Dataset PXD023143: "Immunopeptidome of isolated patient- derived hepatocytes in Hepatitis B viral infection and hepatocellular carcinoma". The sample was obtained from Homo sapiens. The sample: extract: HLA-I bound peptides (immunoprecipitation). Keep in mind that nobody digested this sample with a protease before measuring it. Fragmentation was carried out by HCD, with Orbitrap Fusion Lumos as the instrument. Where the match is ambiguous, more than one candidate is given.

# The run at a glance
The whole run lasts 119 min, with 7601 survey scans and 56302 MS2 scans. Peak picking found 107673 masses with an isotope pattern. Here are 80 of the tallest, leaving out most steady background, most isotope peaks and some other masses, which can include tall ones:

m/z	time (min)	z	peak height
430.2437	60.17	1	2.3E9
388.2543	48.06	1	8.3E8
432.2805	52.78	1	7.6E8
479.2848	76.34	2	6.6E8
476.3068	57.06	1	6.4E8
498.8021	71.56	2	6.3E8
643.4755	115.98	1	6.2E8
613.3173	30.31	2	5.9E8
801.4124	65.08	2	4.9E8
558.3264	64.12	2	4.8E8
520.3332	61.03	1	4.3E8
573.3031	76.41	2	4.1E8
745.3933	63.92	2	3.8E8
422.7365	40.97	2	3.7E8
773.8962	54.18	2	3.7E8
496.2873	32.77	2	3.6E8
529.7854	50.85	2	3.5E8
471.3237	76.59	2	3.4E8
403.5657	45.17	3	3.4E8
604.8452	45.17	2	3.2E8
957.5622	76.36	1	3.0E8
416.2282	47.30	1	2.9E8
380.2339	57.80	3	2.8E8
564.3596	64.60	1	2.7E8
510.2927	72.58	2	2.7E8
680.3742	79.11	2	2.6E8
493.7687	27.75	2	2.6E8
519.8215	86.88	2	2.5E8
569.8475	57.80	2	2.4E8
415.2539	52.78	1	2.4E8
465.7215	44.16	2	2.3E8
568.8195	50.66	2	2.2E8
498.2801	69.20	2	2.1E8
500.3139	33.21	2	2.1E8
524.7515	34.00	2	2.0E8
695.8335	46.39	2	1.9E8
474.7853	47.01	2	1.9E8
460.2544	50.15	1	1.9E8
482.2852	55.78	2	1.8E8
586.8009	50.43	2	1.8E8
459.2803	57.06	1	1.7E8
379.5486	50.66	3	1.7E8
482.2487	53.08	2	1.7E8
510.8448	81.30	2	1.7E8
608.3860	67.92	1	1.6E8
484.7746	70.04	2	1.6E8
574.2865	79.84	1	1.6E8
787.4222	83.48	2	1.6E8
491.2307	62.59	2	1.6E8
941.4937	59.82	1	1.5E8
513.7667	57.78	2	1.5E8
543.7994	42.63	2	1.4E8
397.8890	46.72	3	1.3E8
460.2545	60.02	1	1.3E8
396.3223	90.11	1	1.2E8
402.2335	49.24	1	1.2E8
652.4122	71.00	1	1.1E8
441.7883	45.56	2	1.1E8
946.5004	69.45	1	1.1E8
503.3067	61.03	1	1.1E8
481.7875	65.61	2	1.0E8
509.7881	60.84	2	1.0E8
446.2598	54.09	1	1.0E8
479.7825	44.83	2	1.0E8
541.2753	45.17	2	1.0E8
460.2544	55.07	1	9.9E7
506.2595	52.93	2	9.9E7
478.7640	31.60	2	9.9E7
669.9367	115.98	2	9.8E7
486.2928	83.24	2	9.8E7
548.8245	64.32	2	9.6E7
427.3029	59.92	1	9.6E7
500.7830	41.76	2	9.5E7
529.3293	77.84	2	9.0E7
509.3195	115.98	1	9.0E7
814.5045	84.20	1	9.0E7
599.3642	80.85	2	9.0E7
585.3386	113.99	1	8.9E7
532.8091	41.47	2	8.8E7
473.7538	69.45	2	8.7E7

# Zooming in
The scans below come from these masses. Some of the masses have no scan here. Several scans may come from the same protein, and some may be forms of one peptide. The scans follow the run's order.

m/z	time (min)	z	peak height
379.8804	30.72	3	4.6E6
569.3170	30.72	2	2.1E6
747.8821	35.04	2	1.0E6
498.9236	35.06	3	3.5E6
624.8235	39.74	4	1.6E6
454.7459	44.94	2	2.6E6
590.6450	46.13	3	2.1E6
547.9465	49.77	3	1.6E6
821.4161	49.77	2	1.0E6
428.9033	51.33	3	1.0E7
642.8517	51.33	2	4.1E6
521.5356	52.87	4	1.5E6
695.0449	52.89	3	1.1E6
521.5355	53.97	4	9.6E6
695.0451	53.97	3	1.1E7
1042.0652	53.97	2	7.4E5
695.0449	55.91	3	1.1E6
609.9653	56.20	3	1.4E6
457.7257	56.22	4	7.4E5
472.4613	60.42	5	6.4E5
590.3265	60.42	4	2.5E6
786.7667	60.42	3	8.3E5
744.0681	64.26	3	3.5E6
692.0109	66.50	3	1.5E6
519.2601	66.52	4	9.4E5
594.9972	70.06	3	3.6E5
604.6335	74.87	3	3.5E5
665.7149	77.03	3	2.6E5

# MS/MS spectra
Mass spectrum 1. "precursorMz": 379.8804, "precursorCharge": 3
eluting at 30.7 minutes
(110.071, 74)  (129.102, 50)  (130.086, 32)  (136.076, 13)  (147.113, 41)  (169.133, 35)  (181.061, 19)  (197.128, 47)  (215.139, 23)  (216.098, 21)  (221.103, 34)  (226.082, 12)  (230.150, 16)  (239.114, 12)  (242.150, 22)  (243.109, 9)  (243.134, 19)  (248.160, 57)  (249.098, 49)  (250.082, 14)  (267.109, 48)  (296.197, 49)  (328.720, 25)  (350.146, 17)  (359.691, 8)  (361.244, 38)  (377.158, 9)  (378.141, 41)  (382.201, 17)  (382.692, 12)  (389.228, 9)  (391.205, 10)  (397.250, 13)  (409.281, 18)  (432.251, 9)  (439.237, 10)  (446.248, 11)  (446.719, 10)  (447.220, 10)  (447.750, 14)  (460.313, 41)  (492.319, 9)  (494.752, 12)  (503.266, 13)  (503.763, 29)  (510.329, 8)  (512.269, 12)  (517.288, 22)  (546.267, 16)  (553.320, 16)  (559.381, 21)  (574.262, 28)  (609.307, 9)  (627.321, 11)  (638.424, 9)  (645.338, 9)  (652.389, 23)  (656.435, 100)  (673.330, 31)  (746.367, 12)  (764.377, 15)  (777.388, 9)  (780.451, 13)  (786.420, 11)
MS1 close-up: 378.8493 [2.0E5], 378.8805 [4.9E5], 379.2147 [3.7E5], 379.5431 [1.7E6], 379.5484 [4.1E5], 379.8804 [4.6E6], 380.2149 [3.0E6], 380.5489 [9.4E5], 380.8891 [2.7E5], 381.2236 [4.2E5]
Possible sequences:
1. SQEHPVVLTK: near certain
Assignments: immonium H (110.071), y1-H2O (129.102), y1-NH3 (130.086), y1 (147.113), b2 (216.098), y2-H2O (230.150), y2 (248.160), int PVV (296.197), y6 2+ (328.720), y3 (361.244), y7 2+ (397.250), int PVVL (409.281), y4 (460.313), int PVVLT (510.329), y9-NH3 2+ (517.288), y5 (559.381), y6-H2O (638.424), y6 (656.435), b7 (777.388)

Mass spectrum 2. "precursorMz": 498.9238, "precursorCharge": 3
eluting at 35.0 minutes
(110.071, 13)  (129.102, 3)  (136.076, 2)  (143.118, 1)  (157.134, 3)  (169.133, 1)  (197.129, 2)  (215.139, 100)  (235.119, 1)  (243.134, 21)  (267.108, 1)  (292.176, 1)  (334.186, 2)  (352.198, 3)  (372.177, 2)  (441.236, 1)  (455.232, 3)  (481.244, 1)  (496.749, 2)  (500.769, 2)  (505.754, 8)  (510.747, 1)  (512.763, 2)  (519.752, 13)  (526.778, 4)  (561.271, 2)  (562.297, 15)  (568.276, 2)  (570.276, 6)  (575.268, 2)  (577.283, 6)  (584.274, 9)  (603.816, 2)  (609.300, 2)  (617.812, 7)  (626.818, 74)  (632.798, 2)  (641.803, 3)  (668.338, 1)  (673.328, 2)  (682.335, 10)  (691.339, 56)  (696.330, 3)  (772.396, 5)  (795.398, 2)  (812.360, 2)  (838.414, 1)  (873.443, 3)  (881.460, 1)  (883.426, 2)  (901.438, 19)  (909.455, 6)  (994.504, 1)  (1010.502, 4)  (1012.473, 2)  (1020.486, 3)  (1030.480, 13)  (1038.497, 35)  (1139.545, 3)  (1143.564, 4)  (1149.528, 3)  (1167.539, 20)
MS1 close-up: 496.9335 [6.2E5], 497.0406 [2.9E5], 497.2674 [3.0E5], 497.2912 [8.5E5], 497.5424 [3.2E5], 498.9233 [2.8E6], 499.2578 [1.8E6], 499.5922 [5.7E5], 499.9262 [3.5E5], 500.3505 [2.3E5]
Possible sequences:
1. LEEATRVSQEHPV: near certain
Assignments: immonium H (110.071), y2-H2O (197.129), y2 (215.139), int HP (235.119), b2 (243.134), int EH (267.108), y3-H2O (334.186), y3 (352.198), b3 (372.177), y4 (481.244), y9 2+ (526.778), y10 2+ (562.297), y5 (609.300), y11-H2O 2+ (617.812), y11 2+ (626.818), y12-H2O 2+ (682.335), y12 2+ (691.339), y6 (696.330), y7 (795.398), b10 (1143.564)

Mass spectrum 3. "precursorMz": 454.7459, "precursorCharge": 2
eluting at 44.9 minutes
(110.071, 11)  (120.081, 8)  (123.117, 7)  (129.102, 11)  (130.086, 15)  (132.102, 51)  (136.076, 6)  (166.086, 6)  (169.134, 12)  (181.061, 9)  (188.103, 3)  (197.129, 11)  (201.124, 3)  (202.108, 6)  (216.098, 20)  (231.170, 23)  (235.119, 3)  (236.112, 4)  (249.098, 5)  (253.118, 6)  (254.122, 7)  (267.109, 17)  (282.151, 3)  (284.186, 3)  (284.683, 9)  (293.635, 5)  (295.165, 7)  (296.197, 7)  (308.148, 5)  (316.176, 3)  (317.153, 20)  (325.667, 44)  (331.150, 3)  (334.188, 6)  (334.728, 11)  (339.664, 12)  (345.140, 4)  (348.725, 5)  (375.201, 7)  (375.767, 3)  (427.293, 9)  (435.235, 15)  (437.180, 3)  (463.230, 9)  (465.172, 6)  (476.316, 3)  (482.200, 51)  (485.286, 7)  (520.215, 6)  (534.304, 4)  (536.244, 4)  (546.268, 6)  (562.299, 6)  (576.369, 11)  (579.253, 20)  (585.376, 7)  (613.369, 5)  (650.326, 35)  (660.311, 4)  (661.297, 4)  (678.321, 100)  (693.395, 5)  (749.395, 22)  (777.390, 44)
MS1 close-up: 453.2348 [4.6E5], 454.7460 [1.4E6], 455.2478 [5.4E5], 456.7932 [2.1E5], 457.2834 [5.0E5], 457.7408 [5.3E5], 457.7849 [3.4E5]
Against scan 1, the neutral mass is about 229.14 Da lighter. Recurring here: that scan's b2 and b7. Shifted by that mass: scan 1's y3 to 132.102 (y1 here), y4 to 231.170 (y2 here), y6 to 427.293 (y4 here).
Possible sequences:
1. SQEHPVVL: near certain
Assignments: immonium H (110.071), y1 (132.102), int PV-CO (169.134), a2 (188.103), int PV (197.129), b2 (216.098), y2 (231.170), int HP (235.119), int EH-H2O (249.098), int EH (267.109), int PVV (296.197), b6-NH3 2+ (331.150), int HPV (334.188), b6 2+ (339.664), b3 (345.140), y4 (427.293), int EHPV (463.230), b4-NH3 (465.172), b4 (482.200), b5 (579.253), a6 (650.326), b6-H2O (660.311), b6-NH3 (661.297), b6 (678.321), y6 (693.395), a7 (749.395), b7 (777.390)

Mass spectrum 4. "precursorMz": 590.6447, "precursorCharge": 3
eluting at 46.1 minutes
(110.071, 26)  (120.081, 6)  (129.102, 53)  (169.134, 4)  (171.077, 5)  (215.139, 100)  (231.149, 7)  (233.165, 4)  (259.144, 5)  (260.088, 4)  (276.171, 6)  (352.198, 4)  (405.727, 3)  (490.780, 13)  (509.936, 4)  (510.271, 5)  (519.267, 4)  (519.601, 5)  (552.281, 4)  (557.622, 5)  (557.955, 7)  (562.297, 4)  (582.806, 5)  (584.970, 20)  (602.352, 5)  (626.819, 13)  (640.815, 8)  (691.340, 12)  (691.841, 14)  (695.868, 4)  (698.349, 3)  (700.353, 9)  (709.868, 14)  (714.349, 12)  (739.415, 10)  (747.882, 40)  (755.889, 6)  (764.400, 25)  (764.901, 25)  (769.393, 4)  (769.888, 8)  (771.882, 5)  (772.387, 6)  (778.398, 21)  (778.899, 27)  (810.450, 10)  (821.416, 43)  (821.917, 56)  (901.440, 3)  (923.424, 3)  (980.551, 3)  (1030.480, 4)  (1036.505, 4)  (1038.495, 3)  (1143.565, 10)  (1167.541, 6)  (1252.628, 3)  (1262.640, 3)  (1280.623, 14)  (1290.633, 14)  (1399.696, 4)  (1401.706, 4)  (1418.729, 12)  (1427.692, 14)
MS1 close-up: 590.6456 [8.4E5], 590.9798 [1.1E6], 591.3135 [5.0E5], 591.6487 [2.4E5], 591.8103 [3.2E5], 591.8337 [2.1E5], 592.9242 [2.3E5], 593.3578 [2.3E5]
Compared with scan 2, the neutral mass is about 275.16 Da heavier. Shared peaks include scan 2's y2, y3, y10 2+, y11 2+ and y12 2+. Shifted by that mass: scan 2's b10 to 1418.729 (b12 here).
Possible sequences:
1. KFLEEATRVSQEHPV: near certain
Assignments: immonium H (110.071), immonium F (120.081), y2 (215.139), b2-NH3 (259.144), b2 (276.171), y3 (352.198), y10 2+ (562.297), parent-NH3 3+ (584.970), y11 2+ (626.819), y12 2+ (691.340), y12 2+ isotope (691.841), b12 2+ (709.868), y13 2+ (747.882), b13-H2O 2+ (769.393), b13-NH3 2+ (769.888), b13 2+ (778.398), b13 2+ isotope (778.899), y14 2+ (821.416), y14 2+ isotope (821.917), y11 (1252.628), b12-NH3 (1401.706), b12 (1418.729)

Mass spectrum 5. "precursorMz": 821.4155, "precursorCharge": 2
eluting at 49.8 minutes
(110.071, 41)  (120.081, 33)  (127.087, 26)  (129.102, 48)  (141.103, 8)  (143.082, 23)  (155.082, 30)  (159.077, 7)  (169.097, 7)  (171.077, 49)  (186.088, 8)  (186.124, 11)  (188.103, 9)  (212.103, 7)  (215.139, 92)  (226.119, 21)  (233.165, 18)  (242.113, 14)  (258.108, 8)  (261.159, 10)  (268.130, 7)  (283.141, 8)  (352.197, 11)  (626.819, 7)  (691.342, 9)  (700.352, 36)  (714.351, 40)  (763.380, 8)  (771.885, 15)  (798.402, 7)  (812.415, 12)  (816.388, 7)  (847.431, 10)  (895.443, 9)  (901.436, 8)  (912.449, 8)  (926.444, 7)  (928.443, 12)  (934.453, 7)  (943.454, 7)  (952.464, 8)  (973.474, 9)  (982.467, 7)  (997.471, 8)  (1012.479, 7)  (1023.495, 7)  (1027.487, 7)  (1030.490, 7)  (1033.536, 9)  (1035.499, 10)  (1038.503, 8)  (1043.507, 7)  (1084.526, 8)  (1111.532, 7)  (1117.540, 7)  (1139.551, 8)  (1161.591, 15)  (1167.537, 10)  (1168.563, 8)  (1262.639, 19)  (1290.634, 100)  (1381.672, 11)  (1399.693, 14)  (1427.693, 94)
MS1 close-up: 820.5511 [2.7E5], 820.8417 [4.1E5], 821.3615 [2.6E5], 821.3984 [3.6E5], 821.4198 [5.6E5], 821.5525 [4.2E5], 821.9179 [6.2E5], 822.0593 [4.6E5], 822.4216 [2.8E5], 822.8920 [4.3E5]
Against scan 4, the neutral mass is about 128.10 Da lighter. Shared peaks include that scan's y2, y3 and y11 2+. Moved by the same mass, divided by the ion's charge: that scan's b12 to 1290.634 (b11 here), b13 2+ to 714.351 (b12 2+ here).
Possible sequences:
1. FLEEATRVSQEHPV: near certain
Assignments: immonium H (110.071), immonium F (120.081), y2 (215.139), a2 (233.165), int QE (258.108), b2 (261.159), y3 (352.197), y11 2+ (626.819), b12 2+ (714.351), parent-H2O 2+ (812.415), b7 (847.431), b9 (1033.536), b10 (1161.591), a11 (1262.639), b11 (1290.634), y12 (1381.672), a12 (1399.693), b12 (1427.693)

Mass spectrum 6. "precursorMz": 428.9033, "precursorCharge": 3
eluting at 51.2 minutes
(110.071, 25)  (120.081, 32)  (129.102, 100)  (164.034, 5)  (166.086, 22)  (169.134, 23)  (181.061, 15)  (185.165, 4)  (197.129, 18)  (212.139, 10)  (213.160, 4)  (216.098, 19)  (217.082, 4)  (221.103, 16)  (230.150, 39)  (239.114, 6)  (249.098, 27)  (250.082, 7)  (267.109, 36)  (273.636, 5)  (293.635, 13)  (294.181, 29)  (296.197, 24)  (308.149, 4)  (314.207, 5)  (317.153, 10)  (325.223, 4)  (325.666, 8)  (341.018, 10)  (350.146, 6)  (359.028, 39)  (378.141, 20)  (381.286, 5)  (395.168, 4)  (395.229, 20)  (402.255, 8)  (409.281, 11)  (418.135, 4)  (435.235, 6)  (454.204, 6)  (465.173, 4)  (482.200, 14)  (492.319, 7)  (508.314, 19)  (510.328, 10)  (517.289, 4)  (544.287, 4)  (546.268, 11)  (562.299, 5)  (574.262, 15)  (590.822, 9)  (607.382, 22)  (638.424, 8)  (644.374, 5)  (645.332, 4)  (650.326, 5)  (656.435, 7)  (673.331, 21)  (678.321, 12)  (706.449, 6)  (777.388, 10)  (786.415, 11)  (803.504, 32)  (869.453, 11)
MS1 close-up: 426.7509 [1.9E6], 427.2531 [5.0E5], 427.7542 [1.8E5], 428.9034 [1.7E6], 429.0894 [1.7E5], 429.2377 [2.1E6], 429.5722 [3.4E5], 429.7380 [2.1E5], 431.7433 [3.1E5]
Against scan 1, the neutral mass is about 147.07 Da heavier. The peaks in common include that scan's b2 and b7. Moved by the same mass: that scan's y1 to 294.181 (y2 here), y2 to 395.229 (y3 here), y3 to 508.314 (y4 here), y4 to 607.382 (y5 here), y5 to 706.449 (y6 here).
Possible sequences:
1. SQEHPVVLTKF: near certain
Assignments: immonium H (110.071), immonium F (120.081), y1 (166.086), b2 (216.098), y2 (294.181), int PVV (296.197), int VLT (314.207), int QEH (395.168), y3 (395.229), y7 2+ (402.255), int PVVL (409.281), a4 (454.204), b4-NH3 (465.173), b4 (482.200), y4 (508.314), int PVVLT (510.328), y10-NH3 2+ (590.822), y5 (607.382), int PVVLTK (638.424), a6 (650.326), b6 (678.321), y6 (706.449), b7 (777.388), y7 (803.504)

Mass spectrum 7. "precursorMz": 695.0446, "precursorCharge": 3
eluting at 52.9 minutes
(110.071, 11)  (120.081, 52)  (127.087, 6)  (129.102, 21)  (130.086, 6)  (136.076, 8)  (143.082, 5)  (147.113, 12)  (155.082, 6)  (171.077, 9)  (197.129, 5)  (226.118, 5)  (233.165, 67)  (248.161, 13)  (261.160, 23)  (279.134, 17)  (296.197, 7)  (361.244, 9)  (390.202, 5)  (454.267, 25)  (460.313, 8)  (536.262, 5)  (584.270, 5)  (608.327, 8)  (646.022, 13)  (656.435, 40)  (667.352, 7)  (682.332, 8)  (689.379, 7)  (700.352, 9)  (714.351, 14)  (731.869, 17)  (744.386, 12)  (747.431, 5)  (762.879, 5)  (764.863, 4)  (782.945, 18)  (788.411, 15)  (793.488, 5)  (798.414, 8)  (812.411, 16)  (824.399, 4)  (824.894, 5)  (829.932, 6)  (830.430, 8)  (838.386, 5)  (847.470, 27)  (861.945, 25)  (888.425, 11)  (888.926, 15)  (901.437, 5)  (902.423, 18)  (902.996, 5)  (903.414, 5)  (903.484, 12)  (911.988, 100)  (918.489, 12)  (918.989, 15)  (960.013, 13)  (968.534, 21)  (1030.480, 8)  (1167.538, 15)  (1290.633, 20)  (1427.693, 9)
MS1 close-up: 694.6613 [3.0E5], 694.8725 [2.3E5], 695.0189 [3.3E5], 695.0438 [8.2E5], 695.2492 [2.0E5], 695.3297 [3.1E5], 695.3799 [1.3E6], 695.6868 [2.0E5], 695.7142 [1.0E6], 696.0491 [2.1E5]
Relative to scan 5, the neutral mass is about 441.30 Da heavier. The peaks in common include scan 5's b2, b11, b12 and b12 2+. Moved by the same mass, divided by the ion's charge: scan 5's y2 to 656.435 (y6 here), y3 to 793.488 (y7 here), y11 2+ to 847.470 (y15 2+ here).
Possible sequences:
1. FLEEATRVSQEHPVVLTK: near certain
Assignments: immonium H (110.071), immonium F (120.081), y1-H2O (129.102), y1-NH3 (130.086), y1 (147.113), int PV (197.129), a2 (233.165), y2 (248.161), b2 (261.160), int PVV (296.197), y3 (361.244), b3 (390.202), y4 (460.313), y16 3+ (608.327), y17 3+ (646.022), y6 (656.435), b12 2+ (714.351), y13 2+ (747.431), b13 2+ (762.879), y14 2+ (782.945), y7 (793.488), b14 2+ (812.411), y15 2+ (847.470), b15 2+ (861.945), y16 2+ (911.988), b16 2+ (918.489), b16 2+ isotope (918.989), b17-H2O 2+ (960.013), y17 2+ (968.534), b11 (1290.633), b12 (1427.693)

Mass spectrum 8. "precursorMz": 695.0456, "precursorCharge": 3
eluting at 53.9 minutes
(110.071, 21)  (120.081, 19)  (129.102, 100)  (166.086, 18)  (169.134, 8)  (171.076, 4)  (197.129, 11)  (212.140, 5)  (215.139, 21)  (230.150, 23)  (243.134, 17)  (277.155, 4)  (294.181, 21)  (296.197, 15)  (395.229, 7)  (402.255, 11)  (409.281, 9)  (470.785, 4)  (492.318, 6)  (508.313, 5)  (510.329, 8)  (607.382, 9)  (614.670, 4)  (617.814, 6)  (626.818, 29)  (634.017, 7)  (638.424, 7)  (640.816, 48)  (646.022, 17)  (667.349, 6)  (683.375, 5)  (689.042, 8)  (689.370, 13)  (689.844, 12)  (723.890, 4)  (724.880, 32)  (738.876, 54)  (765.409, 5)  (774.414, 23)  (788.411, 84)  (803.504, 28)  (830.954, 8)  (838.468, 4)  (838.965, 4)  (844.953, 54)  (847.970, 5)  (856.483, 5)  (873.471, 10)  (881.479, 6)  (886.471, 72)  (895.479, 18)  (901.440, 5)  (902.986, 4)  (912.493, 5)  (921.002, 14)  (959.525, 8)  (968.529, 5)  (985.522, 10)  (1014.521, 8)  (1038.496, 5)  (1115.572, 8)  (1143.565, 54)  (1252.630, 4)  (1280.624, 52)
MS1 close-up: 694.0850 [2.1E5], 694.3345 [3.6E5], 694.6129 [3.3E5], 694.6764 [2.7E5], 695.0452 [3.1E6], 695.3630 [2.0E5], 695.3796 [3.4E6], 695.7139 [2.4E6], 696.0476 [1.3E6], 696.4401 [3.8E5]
Against scan 2, this peptide measures about 588.37 Da heavier. Recurring here: scan 2's b2 and b10. Shifted by that mass, divided by the ion's charge: scan 2's y2 to 803.504 (y7 here), y10 2+ to 856.483 (y15 2+ here), y11 2+ to 921.002 (y16 2+ here), y12 2+ to 985.522 (y17 2+ here).
Possible sequences:
1. LEEATRVSQEHPVVLTKF: near certain
Assignments: immonium H (110.071), immonium F (120.081), y1 (166.086), int PV-CO (169.134), int PV (197.129), int TK-H2O (212.140), a2 (215.139), int TK (230.150), b2 (243.134), y2-NH3 (277.155), y2 (294.181), int PVV (296.197), y3 (395.229), y7 2+ (402.255), int PVVL (409.281), y8 2+ (470.785), y4 (508.313), int PVVLT (510.329), y5 (607.382), int PVVLTK (638.424), b11 2+ (640.816), y12-H2O 2+ (683.375), parent-H2O 3+ (689.042), parent-NH3 3+ (689.370), b13 2+ (738.876), b14 2+ (788.411), y7 (803.504), b15 2+ (844.953), y15-NH3 2+ (847.970), y15 2+ (856.483), b8 (886.471), b16 2+ (895.479), y16-NH3 2+ (912.493), y16 2+ (921.002), b17 2+ (959.525), y17 2+ (985.522), b9 (1014.521), a10 (1115.572), b10 (1143.565), a11 (1252.630), b11 (1280.624)

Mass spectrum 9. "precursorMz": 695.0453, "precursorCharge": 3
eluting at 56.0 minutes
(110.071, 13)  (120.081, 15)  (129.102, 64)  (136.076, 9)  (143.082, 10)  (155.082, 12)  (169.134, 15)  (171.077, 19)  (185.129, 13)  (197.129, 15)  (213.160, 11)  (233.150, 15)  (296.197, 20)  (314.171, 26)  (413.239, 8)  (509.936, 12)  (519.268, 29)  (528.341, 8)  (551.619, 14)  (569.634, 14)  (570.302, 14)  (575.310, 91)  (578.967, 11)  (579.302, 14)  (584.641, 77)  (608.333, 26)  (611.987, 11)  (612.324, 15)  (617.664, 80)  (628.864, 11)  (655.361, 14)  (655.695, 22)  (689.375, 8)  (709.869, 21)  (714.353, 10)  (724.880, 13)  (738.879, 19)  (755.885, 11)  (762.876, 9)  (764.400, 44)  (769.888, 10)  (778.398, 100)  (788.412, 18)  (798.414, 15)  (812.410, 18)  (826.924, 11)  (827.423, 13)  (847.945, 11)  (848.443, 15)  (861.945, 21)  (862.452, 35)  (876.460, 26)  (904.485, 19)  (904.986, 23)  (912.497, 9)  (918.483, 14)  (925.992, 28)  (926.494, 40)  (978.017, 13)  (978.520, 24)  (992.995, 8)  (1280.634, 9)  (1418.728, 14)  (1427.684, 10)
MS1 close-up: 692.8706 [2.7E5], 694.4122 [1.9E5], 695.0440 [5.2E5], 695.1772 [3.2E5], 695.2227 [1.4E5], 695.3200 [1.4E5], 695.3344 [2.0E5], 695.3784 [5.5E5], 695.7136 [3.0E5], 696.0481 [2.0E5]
Against scan 4, this peptide measures about 313.20 Da heavier. Shared peaks include that scan's b12, b12 2+ and b13 2+. Shifted by that mass, divided by the ion's charge: that scan's y2 to 528.341 (y5 here), y12 2+ to 847.945 (y15 2+ here), y13 2+ to 904.485 (y16 2+ here), y14 2+ to 978.017 (y17 2+ here).
Possible sequences:
1. KFLEEATRVSQEHPVVLT: very likely
Assignments: immonium H (110.071), immonium F (120.081), y2 (233.150), int PVV (296.197), y5 (528.341), parent-NH3 3+ (689.375), b12 2+ (709.869), b13-NH3 2+ (769.888), b13 2+ (778.398), b14 2+ (826.924), b14 2+ isotope (827.423), y15 2+ (847.945), y15 2+ isotope (848.443), b15 2+ (876.460), y16 2+ (904.485), y16 2+ isotope (904.986), b16 2+ (925.992), b16 2+ isotope (926.494), y17 2+ (978.017), y17 2+ isotope (978.520), b12 (1418.728)

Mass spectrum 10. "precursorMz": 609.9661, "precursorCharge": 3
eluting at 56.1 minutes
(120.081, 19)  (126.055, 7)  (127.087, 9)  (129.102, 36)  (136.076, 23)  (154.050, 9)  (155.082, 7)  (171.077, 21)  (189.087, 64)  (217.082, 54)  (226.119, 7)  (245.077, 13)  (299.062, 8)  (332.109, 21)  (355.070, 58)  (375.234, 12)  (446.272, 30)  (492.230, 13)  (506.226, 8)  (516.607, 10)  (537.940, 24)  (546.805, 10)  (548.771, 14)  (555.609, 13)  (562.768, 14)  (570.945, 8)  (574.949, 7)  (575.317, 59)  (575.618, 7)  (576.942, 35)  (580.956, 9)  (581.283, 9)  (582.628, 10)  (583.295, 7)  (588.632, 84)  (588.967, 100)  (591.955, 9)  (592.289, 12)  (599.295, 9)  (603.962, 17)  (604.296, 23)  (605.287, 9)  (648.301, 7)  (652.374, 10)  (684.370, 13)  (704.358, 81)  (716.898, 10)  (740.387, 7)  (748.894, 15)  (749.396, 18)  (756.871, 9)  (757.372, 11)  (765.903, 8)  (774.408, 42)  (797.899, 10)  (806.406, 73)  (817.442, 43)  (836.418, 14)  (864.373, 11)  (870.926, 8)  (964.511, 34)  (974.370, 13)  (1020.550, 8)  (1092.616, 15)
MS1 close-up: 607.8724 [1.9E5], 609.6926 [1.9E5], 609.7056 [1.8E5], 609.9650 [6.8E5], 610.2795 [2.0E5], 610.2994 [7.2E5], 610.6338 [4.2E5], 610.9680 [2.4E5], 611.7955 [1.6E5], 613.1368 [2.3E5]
Possible sequences:
1. SEDEM[Oxidation]KKFLEEATRV: near certain
Assignments: immonium F (120.081), a2 (189.087), b2 (217.082), int ED (245.077), b3 (332.109), y3 (375.234), y4 (446.272), b8 2+ (506.226), y13 3+ (537.940), y9 2+ (546.805), b9 2+ (562.768), y5 (575.317), y14 3+ (580.956), parent-CH4SO 3+ (588.632), parent-CH4SO 3+ isotope (588.967), parent-H2O 3+ (603.962), parent-H2O 3+ isotope (604.296), y11-CH4SO 2+ (652.374), y11 2+ (684.370), y6 (704.358), y12-CH4SO 2+ (716.898), y12 2+ (748.894), y12 2+ isotope (749.396), y13-CH4SO 2+ (774.408), y13-NH3 2+ (797.899), y13 2+ (806.406), y7 (817.442), b7 (864.373), y14 2+ (870.926), y8 (964.511)

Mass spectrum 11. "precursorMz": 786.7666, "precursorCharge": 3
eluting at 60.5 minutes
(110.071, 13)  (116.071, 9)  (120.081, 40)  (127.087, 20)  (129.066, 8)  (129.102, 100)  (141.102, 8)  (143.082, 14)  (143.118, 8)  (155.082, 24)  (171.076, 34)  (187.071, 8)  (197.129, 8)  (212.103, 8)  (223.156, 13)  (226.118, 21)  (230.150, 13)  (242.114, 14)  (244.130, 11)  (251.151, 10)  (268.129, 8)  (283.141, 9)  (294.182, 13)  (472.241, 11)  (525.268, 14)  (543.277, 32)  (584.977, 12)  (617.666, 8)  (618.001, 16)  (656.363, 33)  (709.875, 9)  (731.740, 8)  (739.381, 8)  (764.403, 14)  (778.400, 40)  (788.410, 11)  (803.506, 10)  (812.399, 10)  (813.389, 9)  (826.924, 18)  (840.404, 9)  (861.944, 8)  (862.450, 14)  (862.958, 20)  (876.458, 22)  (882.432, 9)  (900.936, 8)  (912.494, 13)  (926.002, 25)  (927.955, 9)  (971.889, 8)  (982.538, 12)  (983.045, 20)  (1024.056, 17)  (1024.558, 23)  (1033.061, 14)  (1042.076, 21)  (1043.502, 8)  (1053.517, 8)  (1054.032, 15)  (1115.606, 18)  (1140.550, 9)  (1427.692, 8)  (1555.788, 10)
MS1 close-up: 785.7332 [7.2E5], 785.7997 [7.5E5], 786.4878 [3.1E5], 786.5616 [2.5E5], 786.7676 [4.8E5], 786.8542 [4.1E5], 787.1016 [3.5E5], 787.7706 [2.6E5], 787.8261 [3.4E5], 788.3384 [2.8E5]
Compared with scan 8, the neutral mass is about 275.16 Da heavier. The peaks in common include that scan's y2 and y7. Shifted by that mass, divided by the ion's charge: that scan's b11 to 1555.788 (b13 here), b11 2+ to 778.400 (b13 2+ here), b13 2+ to 876.458 (b15 2+ here), b14 2+ to 926.002 (b16 2+ here), b15 2+ to 982.538 (b17 2+ here).
Possible sequences:
1. KFLEEATRVSQEHPVVLTKF: very likely
Assignments: immonium H (110.071), immonium F (120.081), y2 (294.182), b12 2+ (709.875), b13 2+ (778.400), y7 (803.506), b14 2+ (826.924), b15 2+ (876.458), y16-NH3 2+ (912.494), b16 2+ (926.002), b17 2+ (982.538), b17 2+ isotope (983.045), b18-H2O 2+ (1024.056), b18-NH3 2+ (1024.558), b18 2+ (1033.061), y18 2+ (1042.076), y19 2+ (1115.606), b13 (1555.788)

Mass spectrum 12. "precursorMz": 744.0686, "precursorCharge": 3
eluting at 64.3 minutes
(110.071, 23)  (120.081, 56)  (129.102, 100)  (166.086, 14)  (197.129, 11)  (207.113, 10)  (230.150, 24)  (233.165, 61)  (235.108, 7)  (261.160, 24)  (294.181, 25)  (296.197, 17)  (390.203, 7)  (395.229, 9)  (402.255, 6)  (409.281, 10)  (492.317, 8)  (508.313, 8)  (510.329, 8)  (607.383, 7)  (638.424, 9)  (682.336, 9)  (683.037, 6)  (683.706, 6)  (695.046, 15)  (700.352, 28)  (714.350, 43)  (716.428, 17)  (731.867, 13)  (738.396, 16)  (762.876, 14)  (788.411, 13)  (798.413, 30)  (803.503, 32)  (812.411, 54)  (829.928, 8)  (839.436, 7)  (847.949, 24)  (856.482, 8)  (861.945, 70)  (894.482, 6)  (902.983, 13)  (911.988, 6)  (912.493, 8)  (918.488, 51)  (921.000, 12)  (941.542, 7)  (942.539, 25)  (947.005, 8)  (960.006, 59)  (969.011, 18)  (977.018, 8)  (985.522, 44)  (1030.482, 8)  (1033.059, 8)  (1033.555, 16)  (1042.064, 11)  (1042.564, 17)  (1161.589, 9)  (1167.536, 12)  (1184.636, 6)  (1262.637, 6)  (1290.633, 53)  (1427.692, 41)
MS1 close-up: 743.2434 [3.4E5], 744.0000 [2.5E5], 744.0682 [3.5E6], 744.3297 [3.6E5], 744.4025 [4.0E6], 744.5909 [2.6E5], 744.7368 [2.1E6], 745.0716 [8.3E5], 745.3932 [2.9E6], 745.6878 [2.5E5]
Against scan 11, this peptide measures about 128.09 Da lighter. Shared peaks include scan 11's y2, y7 and y18 2+. Shifted by that mass, divided by the ion's charge: that scan's b13 to 1427.692 (b12 here), b13 2+ to 714.350 (b12 2+ here), b14 2+ to 762.876 (b13 2+ here), b15 2+ to 812.411 (b14 2+ here), b16 2+ to 861.945 (b15 2+ here).
Possible sequences:
1. FLEEATRVSQEHPVVLTKF: near certain
Assignments: immonium H (110.071), immonium F (120.081), y1 (166.086), int PV (197.129), int TK (230.150), a2 (233.165), b2 (261.160), y2 (294.181), int PVV (296.197), b3 (390.203), y3 (395.229), y7 2+ (402.255), int PVVL (409.281), y4 (508.313), int PVVLT (510.329), y5 (607.383), int PVVLTK (638.424), y18 3+ (695.046), b12 2+ (714.350), parent-NH3 3+ (738.396), b13 2+ (762.876), y7 (803.503), b14 2+ (812.411), y15 2+ (856.482), b15 2+ (861.945), y16-H2O 2+ (911.988), y16-NH3 2+ (912.493), b16 2+ (918.488), y16 2+ (921.000), b17-H2O 2+ (960.006), b17 2+ (969.011), y17 2+ (985.522), b18 2+ (1033.059), y18-NH3 2+ (1033.555), y18 2+ (1042.064), y18 2+ isotope (1042.564), b10 (1161.589), a11 (1262.637), b11 (1290.633), b12 (1427.692)

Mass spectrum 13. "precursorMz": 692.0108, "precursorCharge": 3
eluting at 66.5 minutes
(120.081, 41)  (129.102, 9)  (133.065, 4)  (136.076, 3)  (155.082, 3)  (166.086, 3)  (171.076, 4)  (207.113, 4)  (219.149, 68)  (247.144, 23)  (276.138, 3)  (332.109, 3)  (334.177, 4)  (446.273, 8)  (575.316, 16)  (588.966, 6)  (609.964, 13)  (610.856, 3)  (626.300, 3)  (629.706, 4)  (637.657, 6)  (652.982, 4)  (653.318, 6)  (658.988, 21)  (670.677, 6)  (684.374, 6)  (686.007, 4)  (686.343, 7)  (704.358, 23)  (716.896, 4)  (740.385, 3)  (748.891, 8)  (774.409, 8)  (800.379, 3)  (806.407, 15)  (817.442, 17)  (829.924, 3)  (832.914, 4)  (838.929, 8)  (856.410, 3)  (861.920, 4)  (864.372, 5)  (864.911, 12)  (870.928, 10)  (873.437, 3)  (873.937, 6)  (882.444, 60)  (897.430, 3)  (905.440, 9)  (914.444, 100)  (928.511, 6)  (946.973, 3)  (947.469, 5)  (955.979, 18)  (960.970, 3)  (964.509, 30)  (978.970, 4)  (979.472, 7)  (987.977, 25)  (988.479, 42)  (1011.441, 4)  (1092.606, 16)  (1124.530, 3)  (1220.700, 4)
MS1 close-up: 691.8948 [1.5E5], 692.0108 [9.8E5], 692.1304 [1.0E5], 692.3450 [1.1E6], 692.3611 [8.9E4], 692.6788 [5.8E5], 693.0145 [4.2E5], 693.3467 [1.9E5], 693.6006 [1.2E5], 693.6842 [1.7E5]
Relative to scan 10, the neutral mass is about 246.13 Da heavier. Recurring here: scan 10's y5, y6, y7, y8, y11 2+, y12 2+, y13 2+ and y14 2+.
Possible sequences:
1. VFSEDEM[Oxidation]KKFLEEATRV: near certain
Assignments: immonium F (120.081), a2 (219.149), b2 (247.144), int M[Oxidation]K (276.138), int SED (332.109), b3 (334.177), y4 (446.273), y5 (575.316), y15 3+ (609.964), y10 2+ (610.856), y16 3+ (658.988), parent-CH4SO 3+ (670.677), y11 2+ (684.374), parent-H2O 3+ (686.007), parent-H2O 3+ isotope (686.343), y6 (704.358), y12-CH4SO 2+ (716.896), y12-NH3 2+ (740.385), y12 2+ (748.891), y13-CH4SO 2+ (774.409), y13 2+ (806.407), y7 (817.442), y14-CH4SO 2+ (838.929), y14-H2O 2+ (861.920), y14 2+ (870.928), y15-CH4SO 2+ (882.444), y15-H2O 2+ (905.440), y15 2+ (914.444), y16-CH4SO 2+ (955.979), y8 (964.509), b16 2+ (978.970), y16-NH3 2+ (979.472), y16 2+ (987.977), y16 2+ isotope (988.479), y9 (1092.606), y10 (1220.700)

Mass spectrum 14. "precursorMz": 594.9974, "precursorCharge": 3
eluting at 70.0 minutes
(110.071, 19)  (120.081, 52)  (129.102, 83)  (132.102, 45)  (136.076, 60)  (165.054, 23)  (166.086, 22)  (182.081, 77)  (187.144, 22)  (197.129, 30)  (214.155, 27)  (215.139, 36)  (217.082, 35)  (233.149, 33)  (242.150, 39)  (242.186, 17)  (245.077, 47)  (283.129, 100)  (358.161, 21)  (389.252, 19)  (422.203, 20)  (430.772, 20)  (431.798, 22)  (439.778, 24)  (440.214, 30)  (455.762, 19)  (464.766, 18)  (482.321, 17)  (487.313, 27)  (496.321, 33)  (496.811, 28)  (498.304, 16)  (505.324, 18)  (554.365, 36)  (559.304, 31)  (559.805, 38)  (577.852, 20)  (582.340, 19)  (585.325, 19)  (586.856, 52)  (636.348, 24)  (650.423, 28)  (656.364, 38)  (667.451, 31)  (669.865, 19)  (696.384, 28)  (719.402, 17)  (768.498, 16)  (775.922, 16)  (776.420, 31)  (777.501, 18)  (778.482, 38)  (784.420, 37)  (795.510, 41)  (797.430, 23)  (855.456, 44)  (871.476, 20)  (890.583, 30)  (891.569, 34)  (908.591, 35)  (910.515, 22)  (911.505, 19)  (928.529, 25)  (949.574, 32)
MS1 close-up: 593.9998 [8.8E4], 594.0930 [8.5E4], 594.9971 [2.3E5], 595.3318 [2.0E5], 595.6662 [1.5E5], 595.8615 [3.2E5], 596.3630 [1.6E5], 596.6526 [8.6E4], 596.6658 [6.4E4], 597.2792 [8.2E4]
Possible sequences:
1. DELKVAQAPWKAVNTL: near certain
Assignments: y1 (132.102), y2-H2O (215.139), a2 (217.082), y2 (233.149), b2 (245.077), b3 (358.161), y8-H2O 2+ (455.762), y8 2+ (464.766), int PWKAV (582.340), b5 (585.325), b6 (656.364), int PWKAVN (696.384), b14 2+ (775.922), b7 (784.420), b8 (855.456), y8-H2O (910.515), y8-NH3 (911.505), y8 (928.529)
Further peaks fit a co-eluting peptide: QLIKAIQLTY, charge 2, m/z 595.86; its peaks: y1 (182.081), b2 (242.150), y2 (283.129), b5 (554.365), b6 (667.451), b7 (795.510), b8 (908.591), y8 (949.574)

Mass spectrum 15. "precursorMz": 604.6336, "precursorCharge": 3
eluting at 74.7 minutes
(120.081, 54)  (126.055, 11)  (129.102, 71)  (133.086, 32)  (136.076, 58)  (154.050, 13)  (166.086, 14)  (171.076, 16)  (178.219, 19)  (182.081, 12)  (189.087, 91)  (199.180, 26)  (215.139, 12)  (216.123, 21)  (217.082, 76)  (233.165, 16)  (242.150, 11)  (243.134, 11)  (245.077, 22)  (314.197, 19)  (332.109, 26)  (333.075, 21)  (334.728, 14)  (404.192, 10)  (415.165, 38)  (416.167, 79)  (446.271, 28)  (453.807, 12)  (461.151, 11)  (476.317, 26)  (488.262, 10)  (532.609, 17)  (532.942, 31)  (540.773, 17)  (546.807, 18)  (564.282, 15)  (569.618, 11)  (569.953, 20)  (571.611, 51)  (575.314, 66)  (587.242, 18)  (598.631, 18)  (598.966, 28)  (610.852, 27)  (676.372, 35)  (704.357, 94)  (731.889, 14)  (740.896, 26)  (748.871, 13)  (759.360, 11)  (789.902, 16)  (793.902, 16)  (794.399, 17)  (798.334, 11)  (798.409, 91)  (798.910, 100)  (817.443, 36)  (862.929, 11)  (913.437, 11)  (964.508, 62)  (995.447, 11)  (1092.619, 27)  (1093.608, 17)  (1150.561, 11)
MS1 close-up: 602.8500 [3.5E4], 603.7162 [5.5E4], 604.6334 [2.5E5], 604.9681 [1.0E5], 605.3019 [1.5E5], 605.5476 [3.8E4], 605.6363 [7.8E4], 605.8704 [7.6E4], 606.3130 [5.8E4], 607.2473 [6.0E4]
Against scan 10, this peptide measures about 16.00 Da lighter. The peaks in common include scan 10's b2, b3, y4, y5, y6, y7, y8 and y9 2+. Shifted by that mass, divided by the ion's charge: scan 10's y11 2+ to 676.372, y12 2+ to 740.896, y13 2+ to 798.409, y13 3+ to 532.609, y14 2+ to 862.929.
Possible sequences:
1. SEDEMKKFLEEATRV: near certain
Assignments: immonium F (120.081), a2 (189.087), int LE-CO (215.139), b2 (217.082), int LE (243.134), int ED (245.077), b3 (332.109), y4 (446.271), b4 (461.151), y13 3+ (532.609), y13 3+ isotope (532.942), y9 2+ (546.807), y5 (575.314), parent-H2O 3+ (598.631), parent-H2O 3+ isotope (598.966), y10 2+ (610.852), y11 2+ (676.372), y6 (704.357), y12-H2O 2+ (731.889), y12 2+ (740.896), y13-NH3 2+ (789.902), y13 2+ (798.409), y13 2+ isotope (798.910), y7 (817.443), y14 2+ (862.929), y8 (964.508), b8 (995.447)

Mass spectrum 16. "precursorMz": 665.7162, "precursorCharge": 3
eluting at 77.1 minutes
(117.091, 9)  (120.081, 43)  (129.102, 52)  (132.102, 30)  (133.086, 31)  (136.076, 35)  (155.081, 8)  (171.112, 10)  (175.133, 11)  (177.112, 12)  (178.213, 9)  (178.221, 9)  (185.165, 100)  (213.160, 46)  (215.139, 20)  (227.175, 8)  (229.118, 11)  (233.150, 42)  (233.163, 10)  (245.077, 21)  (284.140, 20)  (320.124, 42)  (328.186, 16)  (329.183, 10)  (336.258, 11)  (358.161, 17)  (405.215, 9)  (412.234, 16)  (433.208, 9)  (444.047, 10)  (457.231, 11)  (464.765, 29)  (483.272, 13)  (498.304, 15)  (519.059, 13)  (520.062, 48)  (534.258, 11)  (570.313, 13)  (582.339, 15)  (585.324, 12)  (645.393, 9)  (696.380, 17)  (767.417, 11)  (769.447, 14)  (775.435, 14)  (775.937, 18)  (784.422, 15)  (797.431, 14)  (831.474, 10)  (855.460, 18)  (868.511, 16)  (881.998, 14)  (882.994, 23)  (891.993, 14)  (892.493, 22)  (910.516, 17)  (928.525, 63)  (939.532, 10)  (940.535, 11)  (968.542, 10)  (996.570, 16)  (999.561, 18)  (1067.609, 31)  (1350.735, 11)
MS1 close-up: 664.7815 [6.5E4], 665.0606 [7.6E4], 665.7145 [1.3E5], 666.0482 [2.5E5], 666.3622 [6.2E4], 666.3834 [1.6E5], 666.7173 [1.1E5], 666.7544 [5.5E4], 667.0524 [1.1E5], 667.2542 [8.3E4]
Against scan 14, this peptide measures about 212.16 Da heavier. The peaks in common include that scan's y1, y2, y8 and y8 2+. Shifted by that mass: scan 14's b2 to 457.231 (b4 here), b3 to 570.313 (b5 here), b6 to 868.511 (b8 here), b7 to 996.570 (b9 here), b8 to 1067.609 (b10 here).
Possible sequences:
1. VLDELKVAQAPWKAVNTL: near certain
Assignments: y1 (132.102), int VA (171.112), a2 (185.165), b2 (213.160), y2-H2O (215.139), int LD (229.118), y2 (233.150), int DE (245.077), int PW (284.140), b3 (328.186), y3-H2O (329.183), int LDE (358.161), int PWK (412.234), b4 (457.231), y8 2+ (464.765), int APWK (483.272), b5 (570.313), int PWKAV (582.339), y6 (645.393), int PWKAVN (696.380), b14 2+ (775.435), b14 2+ isotope (775.937), y7 (831.474), b8 (868.511), b16 2+ (881.998), y16-H2O 2+ (882.994), y16 2+ (891.993), y16 2+ isotope (892.493), y8-H2O (910.516), y8 (928.525), y17-H2O 2+ (939.532), b9 (996.570), y9 (999.561), b10 (1067.609), b12 (1350.735)

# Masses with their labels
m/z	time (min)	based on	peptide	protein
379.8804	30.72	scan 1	SQEHPVVLTK	CPS1
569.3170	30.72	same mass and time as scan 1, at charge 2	SQEHPVVLTK	CPS1
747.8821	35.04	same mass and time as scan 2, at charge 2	LEEATRVSQEHPV	CPS1
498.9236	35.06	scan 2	LEEATRVSQEHPV	CPS1
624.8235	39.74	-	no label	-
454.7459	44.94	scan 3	SQEHPVVL	CPS1
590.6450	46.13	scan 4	KFLEEATRVSQEHPV	CPS1
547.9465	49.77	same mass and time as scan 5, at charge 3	FLEEATRVSQEHPV	CPS1
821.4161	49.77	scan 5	FLEEATRVSQEHPV	CPS1
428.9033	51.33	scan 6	SQEHPVVLTKF	CPS1
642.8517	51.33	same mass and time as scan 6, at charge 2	SQEHPVVLTKF	CPS1
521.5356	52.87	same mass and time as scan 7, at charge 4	FLEEATRVSQEHPVVLTK	CPS1
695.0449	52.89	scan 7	FLEEATRVSQEHPVVLTK	CPS1
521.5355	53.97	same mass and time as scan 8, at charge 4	LEEATRVSQEHPVVLTKF	CPS1
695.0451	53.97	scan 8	LEEATRVSQEHPVVLTKF	CPS1
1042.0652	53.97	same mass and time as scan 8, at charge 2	LEEATRVSQEHPVVLTKF	CPS1
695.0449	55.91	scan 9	KFLEEATRVSQEHPVVLT	CPS1
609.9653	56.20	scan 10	SEDEM[Oxidation]KKFLEEATRV	CPS1
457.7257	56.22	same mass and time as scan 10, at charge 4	SEDEM[Oxidation]KKFLEEATRV	CPS1
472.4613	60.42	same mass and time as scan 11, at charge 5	KFLEEATRVSQEHPVVLTKF	CPS1
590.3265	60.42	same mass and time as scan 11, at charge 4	KFLEEATRVSQEHPVVLTKF	CPS1
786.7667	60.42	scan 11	KFLEEATRVSQEHPVVLTKF	CPS1
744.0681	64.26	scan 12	FLEEATRVSQEHPVVLTKF	CPS1
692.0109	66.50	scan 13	VFSEDEM[Oxidation]KKFLEEATRV	CPS1
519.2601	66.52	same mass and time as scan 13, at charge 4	VFSEDEM[Oxidation]KKFLEEATRV	CPS1
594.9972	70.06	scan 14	DELKVAQAPWKAVNTL	CPS1
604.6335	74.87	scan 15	SEDEMKKFLEEATRV	CPS1
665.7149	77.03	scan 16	VLDELKVAQAPWKAVNTL	CPS1

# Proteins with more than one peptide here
- Scans 1, 2, 3, 4, 5, 6, 7, 8, 9, 10, 11, 12, 13, 14, 15 and 16: 15 peptides of Carbamoyl-phosphate synthase [ammonia], mitochondrial (CPS1, P31327). These scans cover residues 1095-1112 and 1142-1169 of its 1500 residues.